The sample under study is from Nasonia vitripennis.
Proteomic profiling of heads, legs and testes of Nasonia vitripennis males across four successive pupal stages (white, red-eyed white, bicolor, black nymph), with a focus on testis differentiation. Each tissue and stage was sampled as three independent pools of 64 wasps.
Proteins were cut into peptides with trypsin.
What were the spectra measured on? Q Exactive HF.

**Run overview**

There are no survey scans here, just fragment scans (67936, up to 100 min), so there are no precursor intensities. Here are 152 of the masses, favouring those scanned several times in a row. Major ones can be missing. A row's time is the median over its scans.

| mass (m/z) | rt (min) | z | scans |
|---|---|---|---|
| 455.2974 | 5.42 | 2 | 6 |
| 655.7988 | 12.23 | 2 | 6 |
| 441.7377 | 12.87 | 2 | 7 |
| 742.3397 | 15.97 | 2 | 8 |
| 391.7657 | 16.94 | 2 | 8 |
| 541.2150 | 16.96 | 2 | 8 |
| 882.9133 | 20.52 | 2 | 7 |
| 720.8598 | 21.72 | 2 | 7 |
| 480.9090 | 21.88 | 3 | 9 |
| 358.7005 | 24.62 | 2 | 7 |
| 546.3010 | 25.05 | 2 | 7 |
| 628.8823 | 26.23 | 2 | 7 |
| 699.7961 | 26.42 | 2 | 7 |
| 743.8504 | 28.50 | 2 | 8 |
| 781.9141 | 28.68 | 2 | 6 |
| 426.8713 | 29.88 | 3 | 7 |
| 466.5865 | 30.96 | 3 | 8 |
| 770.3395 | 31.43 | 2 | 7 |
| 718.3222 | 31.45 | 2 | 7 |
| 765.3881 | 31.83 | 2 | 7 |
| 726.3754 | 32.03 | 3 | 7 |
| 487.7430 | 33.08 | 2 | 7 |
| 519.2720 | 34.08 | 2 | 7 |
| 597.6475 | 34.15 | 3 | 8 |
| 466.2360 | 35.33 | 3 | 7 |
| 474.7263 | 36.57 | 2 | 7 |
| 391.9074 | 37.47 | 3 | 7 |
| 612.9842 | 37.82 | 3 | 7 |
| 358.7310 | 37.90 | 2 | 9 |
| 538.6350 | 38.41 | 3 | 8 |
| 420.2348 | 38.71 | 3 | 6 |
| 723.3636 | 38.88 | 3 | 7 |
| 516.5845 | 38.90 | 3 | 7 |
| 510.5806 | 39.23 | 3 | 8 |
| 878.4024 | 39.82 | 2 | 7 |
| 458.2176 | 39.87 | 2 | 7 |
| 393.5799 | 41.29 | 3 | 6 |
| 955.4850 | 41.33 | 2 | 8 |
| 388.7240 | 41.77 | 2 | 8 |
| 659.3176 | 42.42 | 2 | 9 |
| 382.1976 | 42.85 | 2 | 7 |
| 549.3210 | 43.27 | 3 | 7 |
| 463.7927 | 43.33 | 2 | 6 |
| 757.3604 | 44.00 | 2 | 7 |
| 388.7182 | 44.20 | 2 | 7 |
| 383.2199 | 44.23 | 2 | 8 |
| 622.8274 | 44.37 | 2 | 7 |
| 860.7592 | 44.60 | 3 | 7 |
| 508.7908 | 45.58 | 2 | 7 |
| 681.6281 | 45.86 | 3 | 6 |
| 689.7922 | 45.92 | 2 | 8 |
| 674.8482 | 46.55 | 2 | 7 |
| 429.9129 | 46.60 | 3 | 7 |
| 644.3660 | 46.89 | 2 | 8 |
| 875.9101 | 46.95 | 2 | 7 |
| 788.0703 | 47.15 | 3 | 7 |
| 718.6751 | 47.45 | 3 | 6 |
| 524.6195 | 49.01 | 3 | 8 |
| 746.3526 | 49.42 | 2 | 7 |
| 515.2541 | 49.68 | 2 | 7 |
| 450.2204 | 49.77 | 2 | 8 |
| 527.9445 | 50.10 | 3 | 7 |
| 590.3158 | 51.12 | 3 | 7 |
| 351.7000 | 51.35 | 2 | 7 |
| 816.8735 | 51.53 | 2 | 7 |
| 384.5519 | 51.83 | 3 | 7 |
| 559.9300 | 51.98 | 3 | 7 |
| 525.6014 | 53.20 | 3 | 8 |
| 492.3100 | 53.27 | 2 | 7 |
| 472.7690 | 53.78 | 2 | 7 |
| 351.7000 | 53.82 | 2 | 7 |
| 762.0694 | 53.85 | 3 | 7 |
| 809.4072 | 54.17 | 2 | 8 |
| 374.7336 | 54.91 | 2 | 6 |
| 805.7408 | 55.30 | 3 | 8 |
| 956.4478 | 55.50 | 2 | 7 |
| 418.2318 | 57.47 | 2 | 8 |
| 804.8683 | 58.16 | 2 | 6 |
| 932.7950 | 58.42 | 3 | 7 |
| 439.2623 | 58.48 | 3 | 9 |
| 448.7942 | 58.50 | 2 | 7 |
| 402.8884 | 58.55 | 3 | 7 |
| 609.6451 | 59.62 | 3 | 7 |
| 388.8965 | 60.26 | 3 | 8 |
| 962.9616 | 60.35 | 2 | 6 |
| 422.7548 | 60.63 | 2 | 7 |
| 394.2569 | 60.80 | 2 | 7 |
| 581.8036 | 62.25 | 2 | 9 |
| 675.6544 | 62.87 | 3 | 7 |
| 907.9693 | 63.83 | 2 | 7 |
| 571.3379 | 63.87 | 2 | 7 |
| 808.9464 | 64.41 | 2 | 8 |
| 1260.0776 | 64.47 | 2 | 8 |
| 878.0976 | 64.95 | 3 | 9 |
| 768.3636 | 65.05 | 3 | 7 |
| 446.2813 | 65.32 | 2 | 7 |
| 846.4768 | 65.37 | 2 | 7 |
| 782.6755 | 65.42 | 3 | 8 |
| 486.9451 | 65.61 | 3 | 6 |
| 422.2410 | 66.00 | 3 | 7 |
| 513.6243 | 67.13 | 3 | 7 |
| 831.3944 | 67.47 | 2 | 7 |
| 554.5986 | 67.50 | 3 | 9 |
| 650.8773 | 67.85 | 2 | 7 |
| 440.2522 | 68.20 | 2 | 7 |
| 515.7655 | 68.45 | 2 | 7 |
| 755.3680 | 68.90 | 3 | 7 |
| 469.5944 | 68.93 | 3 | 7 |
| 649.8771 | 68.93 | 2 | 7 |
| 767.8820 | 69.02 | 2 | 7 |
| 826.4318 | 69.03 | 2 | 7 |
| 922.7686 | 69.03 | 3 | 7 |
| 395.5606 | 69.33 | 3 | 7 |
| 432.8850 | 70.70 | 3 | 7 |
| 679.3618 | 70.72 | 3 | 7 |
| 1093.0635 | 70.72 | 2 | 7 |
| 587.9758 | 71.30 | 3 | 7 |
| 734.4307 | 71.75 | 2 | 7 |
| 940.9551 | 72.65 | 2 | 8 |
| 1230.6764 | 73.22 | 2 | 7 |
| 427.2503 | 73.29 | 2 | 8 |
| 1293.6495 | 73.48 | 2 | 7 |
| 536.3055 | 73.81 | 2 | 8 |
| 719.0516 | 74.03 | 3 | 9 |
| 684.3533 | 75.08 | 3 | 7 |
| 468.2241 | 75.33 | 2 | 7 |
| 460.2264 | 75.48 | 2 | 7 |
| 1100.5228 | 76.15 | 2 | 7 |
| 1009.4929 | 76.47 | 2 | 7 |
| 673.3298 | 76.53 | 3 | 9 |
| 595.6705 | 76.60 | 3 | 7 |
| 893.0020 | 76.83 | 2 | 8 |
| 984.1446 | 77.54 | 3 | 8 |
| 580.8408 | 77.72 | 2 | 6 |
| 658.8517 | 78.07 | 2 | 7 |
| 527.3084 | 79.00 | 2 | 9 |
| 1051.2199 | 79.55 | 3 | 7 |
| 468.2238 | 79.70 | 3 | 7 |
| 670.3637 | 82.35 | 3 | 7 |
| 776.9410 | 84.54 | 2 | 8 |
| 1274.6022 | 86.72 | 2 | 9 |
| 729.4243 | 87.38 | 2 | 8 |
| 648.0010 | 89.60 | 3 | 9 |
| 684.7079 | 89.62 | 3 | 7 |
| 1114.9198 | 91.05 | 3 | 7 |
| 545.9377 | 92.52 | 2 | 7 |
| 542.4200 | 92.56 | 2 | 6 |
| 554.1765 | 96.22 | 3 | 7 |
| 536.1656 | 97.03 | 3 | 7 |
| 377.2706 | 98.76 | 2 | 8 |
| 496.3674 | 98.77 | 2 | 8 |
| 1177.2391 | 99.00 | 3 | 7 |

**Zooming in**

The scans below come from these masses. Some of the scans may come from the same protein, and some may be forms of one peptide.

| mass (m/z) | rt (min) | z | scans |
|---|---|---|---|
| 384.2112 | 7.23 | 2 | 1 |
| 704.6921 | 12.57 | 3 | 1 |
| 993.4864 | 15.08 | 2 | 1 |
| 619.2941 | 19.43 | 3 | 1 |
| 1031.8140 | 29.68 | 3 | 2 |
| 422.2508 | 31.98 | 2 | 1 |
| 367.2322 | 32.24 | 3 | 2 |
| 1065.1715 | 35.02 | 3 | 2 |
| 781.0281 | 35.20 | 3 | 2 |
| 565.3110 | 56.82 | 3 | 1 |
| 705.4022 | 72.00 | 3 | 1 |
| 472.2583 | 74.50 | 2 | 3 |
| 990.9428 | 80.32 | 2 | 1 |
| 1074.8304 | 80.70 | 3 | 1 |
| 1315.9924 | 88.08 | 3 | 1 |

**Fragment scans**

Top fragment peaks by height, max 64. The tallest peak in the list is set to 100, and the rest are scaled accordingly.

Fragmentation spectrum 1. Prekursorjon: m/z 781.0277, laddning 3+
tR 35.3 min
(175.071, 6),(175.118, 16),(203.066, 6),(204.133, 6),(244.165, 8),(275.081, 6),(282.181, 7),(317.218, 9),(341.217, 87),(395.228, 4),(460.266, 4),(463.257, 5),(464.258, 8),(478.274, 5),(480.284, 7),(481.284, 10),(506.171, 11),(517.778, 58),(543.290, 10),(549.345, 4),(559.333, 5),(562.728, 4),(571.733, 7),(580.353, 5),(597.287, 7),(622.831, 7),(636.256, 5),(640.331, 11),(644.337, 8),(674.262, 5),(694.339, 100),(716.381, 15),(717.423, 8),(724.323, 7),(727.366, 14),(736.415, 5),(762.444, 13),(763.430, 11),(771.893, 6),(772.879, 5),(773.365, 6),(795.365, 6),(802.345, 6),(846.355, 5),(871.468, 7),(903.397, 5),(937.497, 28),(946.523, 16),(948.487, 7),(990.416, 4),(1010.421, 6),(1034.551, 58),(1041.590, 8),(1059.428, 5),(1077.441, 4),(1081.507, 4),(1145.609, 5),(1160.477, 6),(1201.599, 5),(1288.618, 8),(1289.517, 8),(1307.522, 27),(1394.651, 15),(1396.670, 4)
Annotation: y2 (244.165) | y3 (341.217) | y6 (640.331) | y7 (727.366) | y9 (937.497) | y10 (1034.551) | y10++ (517.778) | b2 (203.066) | b5 (506.171) | b8 (846.355) | b11 (1077.441) | b13 (1307.522) | b11-H2O (1059.428) | b12-H2O (1160.477) | b13-H2O (1289.517) | a2 (175.071) | internal-PPIS (395.228) | internal-PISPSD (597.287)
Proposed peptide: DSSDTKPDGSSTEPPISPSDPPK
Match probability: 0.99

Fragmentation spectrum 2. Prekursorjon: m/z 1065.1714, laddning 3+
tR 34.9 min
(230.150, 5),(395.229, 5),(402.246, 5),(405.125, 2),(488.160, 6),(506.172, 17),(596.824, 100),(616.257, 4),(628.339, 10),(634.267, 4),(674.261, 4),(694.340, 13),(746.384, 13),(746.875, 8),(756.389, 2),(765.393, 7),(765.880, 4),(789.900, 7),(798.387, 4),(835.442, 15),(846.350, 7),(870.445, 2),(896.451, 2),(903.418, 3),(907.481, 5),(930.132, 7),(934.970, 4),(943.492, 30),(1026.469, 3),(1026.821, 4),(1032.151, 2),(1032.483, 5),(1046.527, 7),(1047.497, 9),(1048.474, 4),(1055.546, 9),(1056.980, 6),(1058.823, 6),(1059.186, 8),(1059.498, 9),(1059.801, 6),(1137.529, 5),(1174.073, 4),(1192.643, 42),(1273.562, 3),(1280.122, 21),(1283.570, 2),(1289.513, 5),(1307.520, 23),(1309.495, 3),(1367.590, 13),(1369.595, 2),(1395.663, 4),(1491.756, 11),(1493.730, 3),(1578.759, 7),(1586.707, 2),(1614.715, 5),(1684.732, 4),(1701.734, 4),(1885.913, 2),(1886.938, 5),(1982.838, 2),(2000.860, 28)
Annotation: y3 (402.246) | y5 (628.339) | y6 (756.389) | y7 (870.445) | y10 (1192.643) | y10++ (596.824) | y13 (1491.756) | y13++ (746.384) | y14++ (789.900) | y17++ (943.492) | y22++ (1174.073) | y24++ (1280.122) | b4 (405.125) | b5 (506.172) | b6 (634.267) | b8 (846.350) | b13 (1307.520) | b16 (1614.715) | b17 (1701.734) | b20 (2000.860) | y17-NH3++ (934.970) | b5-H2O (488.160) | b6-H2O (616.257) | b13-H2O (1289.513) | b17-NH3 (1684.732) | b20-H2O (1982.838) | a16 (1586.707) | precursor-H2O+++ (1058.823) | internal-TK (230.150) | internal-PPIS (395.229)
Proposed peptide: DSSDTKPDGSSTEPPISPSDPPKNQPEQRV picked at isotope +1
Match probability: 0.90

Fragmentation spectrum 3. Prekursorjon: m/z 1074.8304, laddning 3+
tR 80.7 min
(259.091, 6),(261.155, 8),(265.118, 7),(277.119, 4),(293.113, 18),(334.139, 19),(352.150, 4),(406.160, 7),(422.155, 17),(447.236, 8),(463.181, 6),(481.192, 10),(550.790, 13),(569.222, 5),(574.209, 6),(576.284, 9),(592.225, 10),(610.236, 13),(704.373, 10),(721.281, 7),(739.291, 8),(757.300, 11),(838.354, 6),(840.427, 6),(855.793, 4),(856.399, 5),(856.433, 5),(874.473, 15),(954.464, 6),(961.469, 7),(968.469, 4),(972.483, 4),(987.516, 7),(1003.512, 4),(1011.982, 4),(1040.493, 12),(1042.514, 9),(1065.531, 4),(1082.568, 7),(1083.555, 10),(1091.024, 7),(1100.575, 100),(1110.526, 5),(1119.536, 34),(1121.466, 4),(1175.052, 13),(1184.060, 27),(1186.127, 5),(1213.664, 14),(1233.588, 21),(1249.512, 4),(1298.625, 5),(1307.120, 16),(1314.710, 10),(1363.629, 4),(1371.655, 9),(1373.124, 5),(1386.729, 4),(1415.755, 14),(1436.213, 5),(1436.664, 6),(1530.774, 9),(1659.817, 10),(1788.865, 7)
Annotation: y2 (261.155) | y3 (447.236) | y4 (576.284) | y5 (704.373) | y7 (874.473) | y8 (1003.512) | y9 (1100.575) | y9++ (550.790) | y10 (1213.664) | y11 (1314.710) | y12 (1415.755) | y13 (1530.774) | y14 (1659.817) | y15 (1788.865) | y16++ (968.469) | y17++ (1011.982) | y18++ (1040.493) | y19++ (1091.024) | y20++ (1119.536) | y21++ (1184.060) | y22++ (1233.588) | y23++ (1307.120) | y24++ (1371.655) | b3 (352.150) | b4 (481.192) | b5 (610.236) | b6 (757.300) | y9-H2O (1082.568) | y9-NH3 (1083.555) | y20-H2O++ (1110.526) | y21-H2O++ (1175.052) | y23-NH3++ (1298.625) | b3-H2O (334.139) | b4-H2O (463.181) | b5-H2O (592.225) | b6-H2O (739.291) | b7-H2O (838.354) | internal-EE (259.091) | internal-TY (265.118) | internal-EF (277.119) | internal-YE (293.113) | internal-EEF (406.160) | internal-YEE (422.155) | internal-YEEF (569.222)
Proposed peptide: STYEEFVEGTGSFEEDTTLPEGLKEWNK
Match probability: 0.99

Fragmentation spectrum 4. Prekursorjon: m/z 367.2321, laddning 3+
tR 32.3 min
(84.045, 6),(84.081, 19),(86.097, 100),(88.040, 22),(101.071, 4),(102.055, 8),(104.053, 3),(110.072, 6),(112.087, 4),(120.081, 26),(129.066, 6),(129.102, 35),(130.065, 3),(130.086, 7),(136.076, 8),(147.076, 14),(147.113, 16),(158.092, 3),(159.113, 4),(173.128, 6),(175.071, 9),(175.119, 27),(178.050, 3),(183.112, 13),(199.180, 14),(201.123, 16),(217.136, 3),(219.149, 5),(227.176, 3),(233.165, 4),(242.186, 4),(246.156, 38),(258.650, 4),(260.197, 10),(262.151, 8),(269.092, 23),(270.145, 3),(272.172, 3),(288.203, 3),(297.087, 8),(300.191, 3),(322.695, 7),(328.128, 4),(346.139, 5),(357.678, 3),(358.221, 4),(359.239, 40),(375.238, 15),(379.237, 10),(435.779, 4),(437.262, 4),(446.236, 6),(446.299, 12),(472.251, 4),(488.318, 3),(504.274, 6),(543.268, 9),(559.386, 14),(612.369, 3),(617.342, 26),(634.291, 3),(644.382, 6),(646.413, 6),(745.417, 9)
Annotation: y1 (175.119) | y2 (262.151) | y3 (375.238) | y4 (488.318) | y6 (745.417) | y7++ (437.262) | b2 (227.176) | b5 (612.369) | y1-NH3 (158.092) | b4-H2O++ (233.165) | a2 (199.180) | immonium E-H2O (84.045) | immonium K-NH3 (84.081) | immonium L/I (86.097) | immonium Q (101.071) | immonium E (102.055) | immonium R-NH3 (112.087)
Proposed peptide: LLKQEILSR
Match probability: 0.99

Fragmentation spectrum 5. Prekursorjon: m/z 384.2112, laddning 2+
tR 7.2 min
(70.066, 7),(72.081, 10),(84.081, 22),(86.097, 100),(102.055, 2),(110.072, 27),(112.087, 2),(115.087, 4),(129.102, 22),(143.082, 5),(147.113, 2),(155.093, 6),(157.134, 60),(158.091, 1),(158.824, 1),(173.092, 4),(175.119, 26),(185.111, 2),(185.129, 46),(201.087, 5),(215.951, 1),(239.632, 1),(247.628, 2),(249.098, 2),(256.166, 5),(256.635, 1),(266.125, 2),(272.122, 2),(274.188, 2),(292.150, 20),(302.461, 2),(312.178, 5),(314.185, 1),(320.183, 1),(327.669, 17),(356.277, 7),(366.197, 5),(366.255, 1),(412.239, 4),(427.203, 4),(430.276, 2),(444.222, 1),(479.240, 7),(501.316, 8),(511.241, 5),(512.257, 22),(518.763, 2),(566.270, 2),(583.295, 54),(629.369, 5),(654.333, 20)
Annotation: y1 (175.119) | y2 (312.178) | y4 (512.257) | y4++ (256.635) | y5 (583.295) | y5++ (292.150) | y6 (654.333) | y6++ (327.669) | b2 (185.129) | b3 (256.166) | y1-NH3 (158.091) | y4-H2O++ (247.628) | y5-NH3 (566.270) | a2 (157.134) | internal-AA-CO (115.087) | internal-AA (143.082) | internal-AE-CO (173.092) | internal-AE (201.087) | internal-AAE (272.122) | immonium L/I (86.097) | immonium E (102.055) | immonium H (110.072) | immonium R-NH3 (112.087)
Proposed peptide: LAAEAHR
Match probability: 0.95

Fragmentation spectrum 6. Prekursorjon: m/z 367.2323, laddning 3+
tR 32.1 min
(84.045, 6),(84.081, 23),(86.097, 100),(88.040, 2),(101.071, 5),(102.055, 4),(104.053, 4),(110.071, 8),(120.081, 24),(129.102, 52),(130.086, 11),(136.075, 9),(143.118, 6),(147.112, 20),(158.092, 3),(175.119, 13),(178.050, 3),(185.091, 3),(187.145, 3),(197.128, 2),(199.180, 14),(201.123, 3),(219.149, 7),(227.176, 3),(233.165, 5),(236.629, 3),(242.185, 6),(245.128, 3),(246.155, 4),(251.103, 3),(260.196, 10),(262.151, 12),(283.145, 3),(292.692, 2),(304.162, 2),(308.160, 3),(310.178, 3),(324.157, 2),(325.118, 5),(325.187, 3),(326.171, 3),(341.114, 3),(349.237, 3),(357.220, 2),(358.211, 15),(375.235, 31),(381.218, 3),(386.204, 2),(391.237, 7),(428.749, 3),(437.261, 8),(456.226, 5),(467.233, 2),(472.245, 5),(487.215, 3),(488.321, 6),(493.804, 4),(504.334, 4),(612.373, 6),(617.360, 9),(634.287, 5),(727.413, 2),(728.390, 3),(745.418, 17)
Same precursor as scan 4 and at about the same time. Recurring here: scan 4's b2, b5, y1, y2, y3, y4, y6 and y7++.
Annotation: y1 (175.119) | y2 (262.151) | y3 (375.235) | y4 (488.321) | y5 (617.360) | y6 (745.418) | y7++ (437.261) | y8++ (493.804) | b2 (227.176) | b5 (612.373) | y1-NH3 (158.092) | y3-H2O (357.220) | y3-NH3 (358.211) | y6-H2O (727.413) | y6-NH3 (728.390) | y7-NH3++ (428.749) | b4-H2O++ (233.165) | a2 (199.180) | internal-LS (201.123) | internal-LK (242.185) | internal-KQE (386.204) | immonium E-H2O (84.045) | immonium K-NH3 (84.081) | immonium L/I (86.097) | immonium Q (101.071) | immonium E (102.055)
Proposed peptide: LLKQEILSR
Match probability: 0.99

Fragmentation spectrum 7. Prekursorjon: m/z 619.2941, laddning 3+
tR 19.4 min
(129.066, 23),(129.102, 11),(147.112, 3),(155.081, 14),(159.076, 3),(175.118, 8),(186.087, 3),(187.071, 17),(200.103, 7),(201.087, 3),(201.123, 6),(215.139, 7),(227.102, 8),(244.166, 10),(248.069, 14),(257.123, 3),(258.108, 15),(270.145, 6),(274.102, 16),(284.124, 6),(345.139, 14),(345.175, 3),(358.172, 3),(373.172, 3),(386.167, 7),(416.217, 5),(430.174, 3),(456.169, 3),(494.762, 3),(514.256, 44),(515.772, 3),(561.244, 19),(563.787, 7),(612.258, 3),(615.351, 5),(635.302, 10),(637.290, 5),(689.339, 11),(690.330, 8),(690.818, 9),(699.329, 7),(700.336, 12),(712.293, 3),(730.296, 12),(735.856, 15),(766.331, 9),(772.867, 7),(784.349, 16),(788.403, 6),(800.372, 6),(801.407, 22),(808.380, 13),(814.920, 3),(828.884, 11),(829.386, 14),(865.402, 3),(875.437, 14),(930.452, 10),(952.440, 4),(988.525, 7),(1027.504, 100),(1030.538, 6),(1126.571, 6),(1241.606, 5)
Annotation: y1 (147.112) | y2 (244.166) | y5 (615.351) | y7 (801.407) | y8 (930.452) | y9 (1027.504) | y9++ (514.256) | y10 (1126.571) | y10++ (563.787) | y11 (1241.606) | y13++ (700.336) | y14++ (735.856) | y15++ (800.372) | y16++ (828.884) | b2 (129.066) | b3 (200.103) | b4 (257.123) | b5 (386.167) | b9 (730.296) | y1-H2O (129.102) | b9-H2O (712.293) | a5 (358.172) | internal-AS (159.076) | internal-GAG (186.087) | internal-GE (187.071) | internal-EA (201.087) | internal-PE (227.102) | internal-AGE (258.108) | internal-SAD (274.102) | internal-PEG (284.124) | internal-GEAS (345.139) | internal-SADV (373.172) | y16++ iso1 (829.386)
Proposed peptide: AGAGEASADVPEGEENKPK
Match probability: 0.99
Looks chimeric with: SC(cam)LSVKPC(cam)ER [z=2] - y1 (175.118) | b2 (248.069) | y4 (561.244) | y5 (689.339) | y6 (788.403) | y7 (875.437) | y8 (988.525)

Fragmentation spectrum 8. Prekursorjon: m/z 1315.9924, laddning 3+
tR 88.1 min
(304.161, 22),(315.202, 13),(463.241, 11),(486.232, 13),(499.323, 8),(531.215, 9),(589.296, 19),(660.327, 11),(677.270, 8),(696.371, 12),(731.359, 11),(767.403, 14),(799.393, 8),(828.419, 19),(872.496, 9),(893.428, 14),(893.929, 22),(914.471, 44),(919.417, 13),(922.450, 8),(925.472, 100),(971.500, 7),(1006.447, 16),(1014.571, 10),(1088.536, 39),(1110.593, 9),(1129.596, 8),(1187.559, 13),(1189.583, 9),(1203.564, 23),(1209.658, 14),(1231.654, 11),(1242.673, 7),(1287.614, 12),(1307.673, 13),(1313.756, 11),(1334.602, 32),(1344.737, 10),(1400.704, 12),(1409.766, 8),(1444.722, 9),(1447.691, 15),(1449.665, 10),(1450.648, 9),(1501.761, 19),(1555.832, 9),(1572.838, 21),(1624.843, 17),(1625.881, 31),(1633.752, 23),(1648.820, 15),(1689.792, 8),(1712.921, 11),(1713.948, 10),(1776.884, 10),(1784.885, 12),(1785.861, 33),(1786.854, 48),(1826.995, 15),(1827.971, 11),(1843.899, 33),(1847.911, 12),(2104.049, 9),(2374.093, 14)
Annotation: y2 (304.161) | y5 (589.296) | y6 (660.327) | y7 (731.359) | y8 (828.419) | y9 (925.472) | y9++ (463.241) | y10 (1088.536) | y11 (1203.564) | y12 (1334.602) | y13 (1447.691) | y15 (1633.752) | y17 (1843.899) | y17++ (922.450) | y22 (2374.093) | y22++ (1187.559) | b5 (486.232) | b7 (696.371) | b8 (767.403) | b9 (914.471) | b11 (1110.593) | b12 (1209.658) | b14 (1409.766) | b15 (1572.838) | b15-NH3 (1555.832) | internal-PDGNF (531.215)
Proposed peptide: GANKDPIAFPVVSLYPDGNFPIGEIMDYPPAAGIDER
Match probability: 0.90
Looks chimeric with: AFEEAEKNSPAIIFIDELDAIAPK [z=2] - y3 (315.202) | y5 (499.323) | b8 (919.417) | y9 (971.500) | b9 (1006.447) | y11 (1231.654) | b12 (1287.614) | y12 (1344.737) | b13 (1400.704) | y17 (1826.995)

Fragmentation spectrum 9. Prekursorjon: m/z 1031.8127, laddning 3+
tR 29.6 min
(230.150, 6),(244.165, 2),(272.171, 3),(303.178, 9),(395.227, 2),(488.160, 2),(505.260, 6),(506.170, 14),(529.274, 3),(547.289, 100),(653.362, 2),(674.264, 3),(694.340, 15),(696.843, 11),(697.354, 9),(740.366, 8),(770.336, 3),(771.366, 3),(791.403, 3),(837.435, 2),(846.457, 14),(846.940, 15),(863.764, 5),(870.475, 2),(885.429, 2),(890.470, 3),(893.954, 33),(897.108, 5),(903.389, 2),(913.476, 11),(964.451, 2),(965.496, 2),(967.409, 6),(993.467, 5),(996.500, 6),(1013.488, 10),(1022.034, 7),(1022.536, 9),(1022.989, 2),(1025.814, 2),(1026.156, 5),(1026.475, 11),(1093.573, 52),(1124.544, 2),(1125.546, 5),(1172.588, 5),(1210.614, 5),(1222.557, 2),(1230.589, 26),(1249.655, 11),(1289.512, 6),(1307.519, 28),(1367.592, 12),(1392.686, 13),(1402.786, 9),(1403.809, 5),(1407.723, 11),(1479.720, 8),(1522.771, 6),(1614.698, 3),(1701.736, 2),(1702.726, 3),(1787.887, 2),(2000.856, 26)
Against scan 1, the neutral mass is about 752.35 Da heavier. The peaks in common include that scan's b5 and b13. Moved by the same mass, divided by the ion's charge: scan 1's y3 to 1093.573 (y9 here), y6 to 1392.686 (y12 here), y7 to 1479.720 (y13 here), y10++ to 893.954 (y16++ here).
Annotation: y2 (303.178) | y4 (529.274) | y6 (771.366) | y9 (1093.573) | y9++ (547.289) | y12 (1392.686) | y12++ (696.843) | y13 (1479.720) | y13++ (740.366) | y16++ (893.954) | y21++ (1124.544) | y23++ (1230.589) | y28+++ (993.467) | b5 (506.170) | b13 (1307.519) | b16 (1614.698) | b17 (1701.736) | b20 (2000.856) | y16-NH3++ (885.429) | b5-H2O (488.160) | b13-H2O (1289.512) | precursor-H2O+++ (1025.814) | internal-TK (230.150) | internal-PPIS (395.227) | precursor-H2O+++ iso1 (1026.156) | b17 iso1 (1702.726)
Proposed peptide: DSSDTKPDGSSTEPPISPSDPPKNQPEQR
Match probability: 0.90

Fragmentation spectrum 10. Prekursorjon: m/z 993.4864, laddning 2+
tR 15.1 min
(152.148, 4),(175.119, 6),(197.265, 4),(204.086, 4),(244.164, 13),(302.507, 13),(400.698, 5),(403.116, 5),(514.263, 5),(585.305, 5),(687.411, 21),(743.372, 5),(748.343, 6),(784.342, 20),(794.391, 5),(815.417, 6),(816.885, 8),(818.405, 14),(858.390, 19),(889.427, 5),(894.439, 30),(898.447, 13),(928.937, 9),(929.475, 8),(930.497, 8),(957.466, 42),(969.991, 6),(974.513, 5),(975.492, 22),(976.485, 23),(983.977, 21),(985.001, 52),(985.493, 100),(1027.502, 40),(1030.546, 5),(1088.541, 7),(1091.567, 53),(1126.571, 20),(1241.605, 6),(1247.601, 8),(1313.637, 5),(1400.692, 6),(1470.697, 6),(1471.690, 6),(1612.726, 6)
Annotation: y2 (244.164) | y9 (1027.502) | y10 (1126.571) | y11 (1241.605) | y14 (1470.697) | b6 (514.263) | b7 (585.305) | b9 (743.372) | b10 (858.390) | b11 (957.466) | b17 (1612.726) | a11 (929.475) | precursor-NH3++ (983.977) | y14 iso1 (1471.690)
Proposed peptide: KAGAGEASADVPEGEENKPK picked at isotope +2
Match probability: 0.90

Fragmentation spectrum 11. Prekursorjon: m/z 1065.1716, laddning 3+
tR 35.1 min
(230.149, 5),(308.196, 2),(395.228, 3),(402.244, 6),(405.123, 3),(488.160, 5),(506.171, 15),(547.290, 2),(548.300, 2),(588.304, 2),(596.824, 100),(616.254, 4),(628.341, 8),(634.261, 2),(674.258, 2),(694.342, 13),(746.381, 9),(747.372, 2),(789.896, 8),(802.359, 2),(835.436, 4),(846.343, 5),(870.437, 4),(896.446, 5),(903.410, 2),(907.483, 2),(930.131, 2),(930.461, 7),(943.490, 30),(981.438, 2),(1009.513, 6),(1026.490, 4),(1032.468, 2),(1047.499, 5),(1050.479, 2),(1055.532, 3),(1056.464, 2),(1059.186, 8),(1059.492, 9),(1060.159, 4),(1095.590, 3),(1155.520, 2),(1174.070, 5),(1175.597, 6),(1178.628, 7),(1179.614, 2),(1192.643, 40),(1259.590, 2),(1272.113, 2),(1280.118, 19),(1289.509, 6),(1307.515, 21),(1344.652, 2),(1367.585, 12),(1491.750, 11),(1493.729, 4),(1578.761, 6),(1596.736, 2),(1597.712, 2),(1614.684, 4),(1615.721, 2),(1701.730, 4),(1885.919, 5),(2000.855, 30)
Annotation: y3 (402.244) | y5 (628.341) | y7 (870.437) | y9 (1095.590) | y9++ (548.300) | y10 (1192.643) | y10++ (596.824) | y13 (1491.750) | y13++ (746.381) | y14 (1578.761) | y14++ (789.896) | y17++ (943.490) | y22++ (1174.070) | y24++ (1280.118) | y29+++ (1026.490) | b4 (405.123) | b5 (506.171) | b6 (634.261) | b8 (846.343) | b13 (1307.515) | b16 (1614.684) | b17 (1701.730) | b20 (2000.855) | y10-NH3 (1175.597) | y10-NH3++ (588.304) | b5-H2O (488.160) | b6-H2O (616.254) | b13-H2O (1289.509) | precursor++ (1596.736) | internal-TK (230.149) | internal-PPI (308.196) | internal-PPIS (395.228)
Proposed peptide: DSSDTKPDGSSTEPPISPSDPPKNQPEQRV picked at isotope +1
Match probability: 0.90

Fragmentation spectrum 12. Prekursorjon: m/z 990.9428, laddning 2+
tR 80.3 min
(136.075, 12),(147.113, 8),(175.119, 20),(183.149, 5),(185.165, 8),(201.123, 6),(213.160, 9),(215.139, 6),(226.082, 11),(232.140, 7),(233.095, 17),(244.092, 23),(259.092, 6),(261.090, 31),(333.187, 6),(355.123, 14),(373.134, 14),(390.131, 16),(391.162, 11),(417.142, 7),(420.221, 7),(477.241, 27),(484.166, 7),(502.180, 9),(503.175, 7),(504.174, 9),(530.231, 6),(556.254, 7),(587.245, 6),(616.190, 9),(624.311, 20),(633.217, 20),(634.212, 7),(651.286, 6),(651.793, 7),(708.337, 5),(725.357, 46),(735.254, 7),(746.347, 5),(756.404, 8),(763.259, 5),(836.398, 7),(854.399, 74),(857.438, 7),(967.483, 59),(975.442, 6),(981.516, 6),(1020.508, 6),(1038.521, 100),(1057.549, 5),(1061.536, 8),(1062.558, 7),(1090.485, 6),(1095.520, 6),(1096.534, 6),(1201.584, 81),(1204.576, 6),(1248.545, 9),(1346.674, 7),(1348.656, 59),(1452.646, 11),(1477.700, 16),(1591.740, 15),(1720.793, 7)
Annotation: y1 (175.119) | y2 (232.140) | y3 (333.187) | y4 (420.221) | y5 (477.241) | y6 (624.311) | y7 (725.357) | y8 (854.399) | y9 (967.483) | y10 (1038.521) | y11 (1201.584) | y12 (1348.656) | y13 (1477.700) | y14 (1591.740) | y15 (1720.793) | b2 (261.090) | b3 (390.131) | b4 (504.174) | b5 (633.217) | y7-NH3 (708.337) | y8-H2O (836.398) | y10-H2O (1020.508) | b5-NH3 (616.190) | b6-NH3 (763.259) | a2 (233.095) | internal-EN-H2O (226.082) | internal-EN (244.092) | internal-EE (259.092) | internal-EEN-H2O (355.123) | internal-EEN (373.134) | internal-NEF (391.162) | internal-EENE (502.180) | immonium Y (136.075)
Proposed peptide: MEENEFYAIETFGSTGR
Match probability: 0.90

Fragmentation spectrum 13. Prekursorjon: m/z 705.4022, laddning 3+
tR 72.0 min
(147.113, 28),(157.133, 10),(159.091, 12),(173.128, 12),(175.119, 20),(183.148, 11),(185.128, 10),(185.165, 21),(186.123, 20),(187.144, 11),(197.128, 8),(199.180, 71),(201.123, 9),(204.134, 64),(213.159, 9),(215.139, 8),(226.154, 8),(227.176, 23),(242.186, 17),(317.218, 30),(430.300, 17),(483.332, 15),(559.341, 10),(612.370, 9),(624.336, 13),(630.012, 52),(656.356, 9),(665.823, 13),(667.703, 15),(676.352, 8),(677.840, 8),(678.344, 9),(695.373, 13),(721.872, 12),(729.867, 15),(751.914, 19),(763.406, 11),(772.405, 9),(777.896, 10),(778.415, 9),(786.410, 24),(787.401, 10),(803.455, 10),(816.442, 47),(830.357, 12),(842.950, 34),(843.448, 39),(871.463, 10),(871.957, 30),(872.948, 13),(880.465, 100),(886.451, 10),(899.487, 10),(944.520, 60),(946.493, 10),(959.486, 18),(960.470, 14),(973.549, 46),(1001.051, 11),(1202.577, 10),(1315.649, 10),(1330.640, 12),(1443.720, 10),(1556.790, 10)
Against scan 6, the neutral mass is about 1014.51 Da heavier. Shared peaks include that scan's b2 and b5. Moved by the same mass, divided by the ion's charge: scan 6's y7++ to 944.520 (y16++ here), y8++ to 1001.051 (y17++ here).
Annotation: y1 (147.113) | y2 (204.134) | y3 (317.218) | y4 (430.300) | y5 (559.341) | y7 (803.455) | y12++ (695.373) | y13++ (751.914) | y14++ (816.442) | y15++ (880.465) | y16++ (944.520) | y16+++ (630.012) | y17++ (1001.051) | y17+++ (667.703) | b2 (227.176) | b4 (483.332) | b5 (612.370) | b11++ (656.356) | b13++ (778.415) | b14++ (842.950) | b15++ (899.487) | y2-H2O (186.123) | y15-H2O++ (871.463) | y15-NH3++ (871.957) | a2 (199.180) | internal-LS-CO (173.128) | internal-LS (201.123) | internal-LK (242.186) | b14++ iso1 (843.448)
Proposed peptide: LLKQEILSRDDMIELLGK
Match probability: 0.99

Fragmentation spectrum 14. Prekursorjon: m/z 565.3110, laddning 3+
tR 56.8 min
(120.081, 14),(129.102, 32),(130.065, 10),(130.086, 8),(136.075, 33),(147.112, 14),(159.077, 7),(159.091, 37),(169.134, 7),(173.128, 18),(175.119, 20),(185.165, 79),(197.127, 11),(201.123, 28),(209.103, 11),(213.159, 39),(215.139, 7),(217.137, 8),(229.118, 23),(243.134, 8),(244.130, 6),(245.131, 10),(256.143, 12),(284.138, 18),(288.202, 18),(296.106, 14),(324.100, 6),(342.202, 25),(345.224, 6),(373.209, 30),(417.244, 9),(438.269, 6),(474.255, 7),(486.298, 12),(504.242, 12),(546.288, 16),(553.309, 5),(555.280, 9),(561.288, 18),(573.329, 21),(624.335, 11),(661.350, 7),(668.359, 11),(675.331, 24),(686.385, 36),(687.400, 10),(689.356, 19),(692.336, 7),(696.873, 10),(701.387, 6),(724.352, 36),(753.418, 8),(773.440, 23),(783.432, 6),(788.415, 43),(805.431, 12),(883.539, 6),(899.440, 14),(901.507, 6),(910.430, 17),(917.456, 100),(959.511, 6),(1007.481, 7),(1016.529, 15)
Annotation: -
Proposed peptide: no peptide assigned
Several fragments fit a peptide of similar m/z: IVELEEELR [z=2] - y1 (175.119) | b2 (213.159) | y2 (288.202) | b3 (342.202) | y3 (417.244) | y4 (546.288) | y5 (675.331) | y6 (788.415) | y7 (917.456) | y8 (1016.529)

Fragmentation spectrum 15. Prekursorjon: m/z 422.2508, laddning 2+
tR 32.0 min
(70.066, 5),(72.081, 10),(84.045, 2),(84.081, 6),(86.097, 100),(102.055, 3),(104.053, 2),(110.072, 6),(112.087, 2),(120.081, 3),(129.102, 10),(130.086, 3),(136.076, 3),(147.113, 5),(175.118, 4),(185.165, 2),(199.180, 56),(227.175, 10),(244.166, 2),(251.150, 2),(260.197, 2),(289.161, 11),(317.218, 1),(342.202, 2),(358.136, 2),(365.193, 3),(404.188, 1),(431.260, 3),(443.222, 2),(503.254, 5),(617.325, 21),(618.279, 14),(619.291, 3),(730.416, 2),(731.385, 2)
Annotation: y1 (147.113) | y2 (260.197) | y3 (317.218) | y4 (431.260) | y6 (617.325) | y7 (730.416) | b2 (227.175) | y1-H2O (129.102) | y1-NH3 (130.086) | a2 (199.180) | internal-GENG (358.136) | immonium E-H2O (84.045) | immonium K-NH3 (84.081) | immonium L/I (86.097) | immonium E (102.055)
Proposed peptide: LIGENGLK
Match probability: 0.99

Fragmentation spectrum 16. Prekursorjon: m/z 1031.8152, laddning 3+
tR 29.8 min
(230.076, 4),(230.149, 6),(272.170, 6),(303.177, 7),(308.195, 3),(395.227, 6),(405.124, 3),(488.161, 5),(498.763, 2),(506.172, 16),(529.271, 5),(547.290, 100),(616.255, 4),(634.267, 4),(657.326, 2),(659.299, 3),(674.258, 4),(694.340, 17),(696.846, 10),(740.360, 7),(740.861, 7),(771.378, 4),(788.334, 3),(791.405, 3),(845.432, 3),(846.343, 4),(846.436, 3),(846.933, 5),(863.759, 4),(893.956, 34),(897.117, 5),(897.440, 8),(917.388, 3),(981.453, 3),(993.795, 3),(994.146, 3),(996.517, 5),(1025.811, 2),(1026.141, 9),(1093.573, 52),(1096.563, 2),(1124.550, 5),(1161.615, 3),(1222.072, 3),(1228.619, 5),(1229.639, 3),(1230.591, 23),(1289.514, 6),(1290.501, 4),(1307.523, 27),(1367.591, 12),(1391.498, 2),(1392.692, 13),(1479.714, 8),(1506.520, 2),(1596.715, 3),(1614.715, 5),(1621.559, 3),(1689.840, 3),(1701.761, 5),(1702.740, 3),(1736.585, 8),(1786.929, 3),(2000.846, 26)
The same precursor as scan 9 and at about the same time. Shared peaks include that scan's y9++, y12, y12++, y13, y13++, y16++, y21++ and y23++.
Annotation: y2 (303.177) | y4 (529.271) | y5 (657.326) | y6 (771.378) | y8 (996.517) | y8++ (498.763) | y9 (1093.573) | y9++ (547.290) | y12 (1392.692) | y12++ (696.846) | y13 (1479.714) | y13++ (740.360) | y15 (1689.840) | y15++ (845.432) | y16 (1786.929) | y16++ (893.956) | y21++ (1124.550) | y23++ (1230.591) | b4 (405.124) | b5 (506.172) | b6 (634.267) | b8 (846.343) | b13 (1307.523) | b16 (1614.715) | b17 (1701.761) | b20 (2000.846) | y23-NH3++ (1222.072) | b5-H2O (488.161) | b6-H2O (616.255) | b13-H2O (1289.514) | b13-NH3 (1290.501) | b16-H2O (1596.715) | precursor-H2O+++ (1025.811) | precursor-NH3+++ (1026.141) | internal-TK (230.149) | internal-PPI (308.195) | internal-PPIS (395.227) | y13++ iso1 (740.861)
Proposed peptide: DSSDTKPDGSSTEPPISPSDPPKNQPEQR
Match probability: 0.99

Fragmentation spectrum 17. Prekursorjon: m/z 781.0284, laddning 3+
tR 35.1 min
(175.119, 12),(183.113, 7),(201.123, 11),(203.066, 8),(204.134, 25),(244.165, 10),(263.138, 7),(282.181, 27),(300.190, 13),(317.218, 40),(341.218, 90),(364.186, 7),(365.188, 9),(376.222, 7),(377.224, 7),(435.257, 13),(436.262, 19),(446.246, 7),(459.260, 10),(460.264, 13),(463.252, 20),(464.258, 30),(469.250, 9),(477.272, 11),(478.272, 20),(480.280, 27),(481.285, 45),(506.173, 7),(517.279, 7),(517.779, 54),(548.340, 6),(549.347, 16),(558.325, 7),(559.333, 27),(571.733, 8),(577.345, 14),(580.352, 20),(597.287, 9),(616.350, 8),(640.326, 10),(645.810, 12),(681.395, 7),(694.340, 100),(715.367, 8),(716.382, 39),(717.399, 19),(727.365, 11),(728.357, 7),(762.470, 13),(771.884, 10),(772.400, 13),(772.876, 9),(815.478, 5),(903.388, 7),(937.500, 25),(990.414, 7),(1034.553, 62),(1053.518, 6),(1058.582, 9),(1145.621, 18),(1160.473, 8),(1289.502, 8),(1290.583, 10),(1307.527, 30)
Same precursor as scan 1 and at about the same time. Shared peaks include that scan's b13, y2, y3, y6, y7, y9, y10 and y10++.
Annotation: y2 (244.165) | y3 (341.218) | y6 (640.326) | y7 (727.365) | y7++ (364.186) | y9 (937.500) | y9++ (469.250) | y10 (1034.553) | y10++ (517.779) | b2 (203.066) | b5 (506.173) | b10 (990.414) | b13 (1307.527) | y5-H2O++ (263.138) | b12-H2O (1160.473) | b13-H2O (1289.502) | internal-PISPSD (597.287)
Proposed peptide: DSSDTKPDGSSTEPPISPSDPPK
Match probability: 0.90

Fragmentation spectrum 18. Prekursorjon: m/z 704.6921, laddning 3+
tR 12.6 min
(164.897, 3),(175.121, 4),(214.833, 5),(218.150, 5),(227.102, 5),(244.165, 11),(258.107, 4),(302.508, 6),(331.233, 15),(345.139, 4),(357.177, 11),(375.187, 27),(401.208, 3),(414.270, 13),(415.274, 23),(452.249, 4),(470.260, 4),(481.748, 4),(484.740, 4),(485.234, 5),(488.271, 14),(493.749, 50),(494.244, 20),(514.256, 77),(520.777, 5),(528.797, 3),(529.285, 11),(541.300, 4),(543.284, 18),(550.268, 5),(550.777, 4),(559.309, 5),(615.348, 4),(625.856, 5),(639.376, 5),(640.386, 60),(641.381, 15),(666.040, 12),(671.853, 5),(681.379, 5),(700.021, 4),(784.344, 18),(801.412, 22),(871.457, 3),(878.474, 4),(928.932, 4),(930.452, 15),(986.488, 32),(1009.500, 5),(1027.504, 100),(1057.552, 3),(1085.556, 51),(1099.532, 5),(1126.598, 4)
Relative to scan 7, this peptide measures about 256.19 Da heavier. Recurring here: that scan's y2, y5, y7, y8, y9 and y9++. Shifted by that mass: that scan's b9 to 986.488 (b11 here).
Annotation: y2 (244.165) | y5 (615.348) | y7 (801.412) | y7++ (401.208) | y8 (930.452) | y9 (1027.504) | y9++ (514.256) | b10 (871.457) | b11 (986.488) | b11++ (493.749) | b12 (1085.556) | b12++ (543.284) | y9-H2O (1009.500) | b11-H2O++ (484.740) | b11-NH3++ (485.234) | internal-PE (227.102) | internal-AGE (258.107) | internal-GEAS (345.139)
Proposed peptide: KKAGAGEASADVPEGEENKPK
Match probability: 0.90

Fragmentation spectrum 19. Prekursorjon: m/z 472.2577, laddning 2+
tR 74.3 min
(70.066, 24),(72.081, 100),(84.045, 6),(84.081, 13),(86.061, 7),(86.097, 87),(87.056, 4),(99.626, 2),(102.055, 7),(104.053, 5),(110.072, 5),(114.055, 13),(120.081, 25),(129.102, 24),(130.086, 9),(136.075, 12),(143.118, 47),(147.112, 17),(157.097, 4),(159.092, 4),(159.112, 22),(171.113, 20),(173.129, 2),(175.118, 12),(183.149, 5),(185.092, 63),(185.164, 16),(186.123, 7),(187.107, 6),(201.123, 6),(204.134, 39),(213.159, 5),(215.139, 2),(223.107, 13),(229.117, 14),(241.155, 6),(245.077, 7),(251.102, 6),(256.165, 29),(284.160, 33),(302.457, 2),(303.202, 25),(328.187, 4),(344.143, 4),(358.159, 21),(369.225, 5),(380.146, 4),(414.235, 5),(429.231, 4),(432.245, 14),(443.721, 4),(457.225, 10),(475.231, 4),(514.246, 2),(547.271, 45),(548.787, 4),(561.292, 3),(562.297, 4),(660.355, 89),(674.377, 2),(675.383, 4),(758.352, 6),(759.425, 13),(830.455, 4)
Annotation: y1 (147.112) | y2 (204.134) | y3 (303.202) | y4 (432.245) | y5 (547.271) | y6 (660.355) | y7 (759.425) | y8 (830.455) | b1 (114.055) | b2 (185.092) | b3 (284.160) | y1-H2O (129.102) | y1-NH3 (130.086) | y2-H2O (186.123) | y2-NH3 (187.107) | y4-H2O (414.235) | a1 (86.061) | a2 (157.097) | a3 (256.165) | internal-AV-CO (143.118) | internal-AV (171.113) | internal-VL-CO (185.164) | internal-LD-CO (201.123) | internal-VL (213.159) | internal-LD (229.117) | internal-DE (245.077) | internal-VLD (328.187) | internal-DEV (344.143) | internal-LDE (358.159) | immonium V (72.081) | immonium E-H2O (84.045) | immonium K-NH3 (84.081) | immonium L/I (86.097) | immonium E (102.055)
Proposed peptide: (ac)-AAVLDEVGK
Match probability: 0.99

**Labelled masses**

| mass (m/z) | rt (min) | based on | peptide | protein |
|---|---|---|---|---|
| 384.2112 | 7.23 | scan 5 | LAAEAHR | Methionine aminopeptidase 2 (A0A7M7G2S0) |
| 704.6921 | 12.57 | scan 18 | KKAGAGEASADVPEGEENKPK | Methionine aminopeptidase 2 (A0A7M7G2S0) |
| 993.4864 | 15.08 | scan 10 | KAGAGEASADVPEGEENKPK picked at isotope +2 | Methionine aminopeptidase 2 (A0A7M7G2S0) |
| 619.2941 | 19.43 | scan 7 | AGAGEASADVPEGEENKPK | Methionine aminopeptidase 2 (A0A7M7G2S0) |
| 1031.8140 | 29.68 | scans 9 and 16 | DSSDTKPDGSSTEPPISPSDPPKNQPEQR | AAA+ ATPase domain-containing protein (A0A7M7G7F1) |
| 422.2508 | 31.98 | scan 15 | LIGENGLK | Methionine aminopeptidase 2 (A0A7M7G2S0) |
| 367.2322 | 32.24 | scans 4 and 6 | LLKQEILSR | AAA+ ATPase domain-containing protein (A0A7M7G7F1) |
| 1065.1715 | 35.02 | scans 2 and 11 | DSSDTKPDGSSTEPPISPSDPPKNQPEQRV picked at isotope +1 | AAA+ ATPase domain-containing protein (A0A7M7G7F1) |
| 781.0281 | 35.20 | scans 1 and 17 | DSSDTKPDGSSTEPPISPSDPPK | AAA+ ATPase domain-containing protein (A0A7M7G7F1) |
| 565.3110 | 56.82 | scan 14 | unlabelled | - |
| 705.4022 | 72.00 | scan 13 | LLKQEILSRDDMIELLGK | AAA+ ATPase domain-containing protein (A0A7M7G7F1) |
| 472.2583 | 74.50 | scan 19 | (ac)-AAVLDEVGK | Methionine aminopeptidase 2 (A0A7M7G2S0) |
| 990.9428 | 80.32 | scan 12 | MEENEFYAIETFGSTGR | Methionine aminopeptidase 2 (A0A7M7G2S0) |
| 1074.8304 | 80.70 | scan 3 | STYEEFVEGTGSFEEDTTLPEGLKEWNK | AAA+ ATPase domain-containing protein (A0A7M7G7F1) |
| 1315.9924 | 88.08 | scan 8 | GANKDPIAFPVVSLYPDGNFPIGEIMDYPPAAGIDER | Methionine aminopeptidase 2 (A0A7M7G2S0) |

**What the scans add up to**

- Scans 1, 2, 3, 4, 6, 9, 11, 13, 16 and 17: 6 peptides of AAA+ ATPase domain-containing protein (A0A7M7G7F1). These scans cover residues 713-730, 737-764 and 767-796 of its 796 residues.
- Scans 5, 7, 8, 10, 12, 15, 18 and 19: 8 peptides of Methionine aminopeptidase 2 (100117535, A0A7M7G2S0). These scans cover residues 2-10, 45-65, 103-139, 166-172, 202-209 and 350-366 of its 473 residues.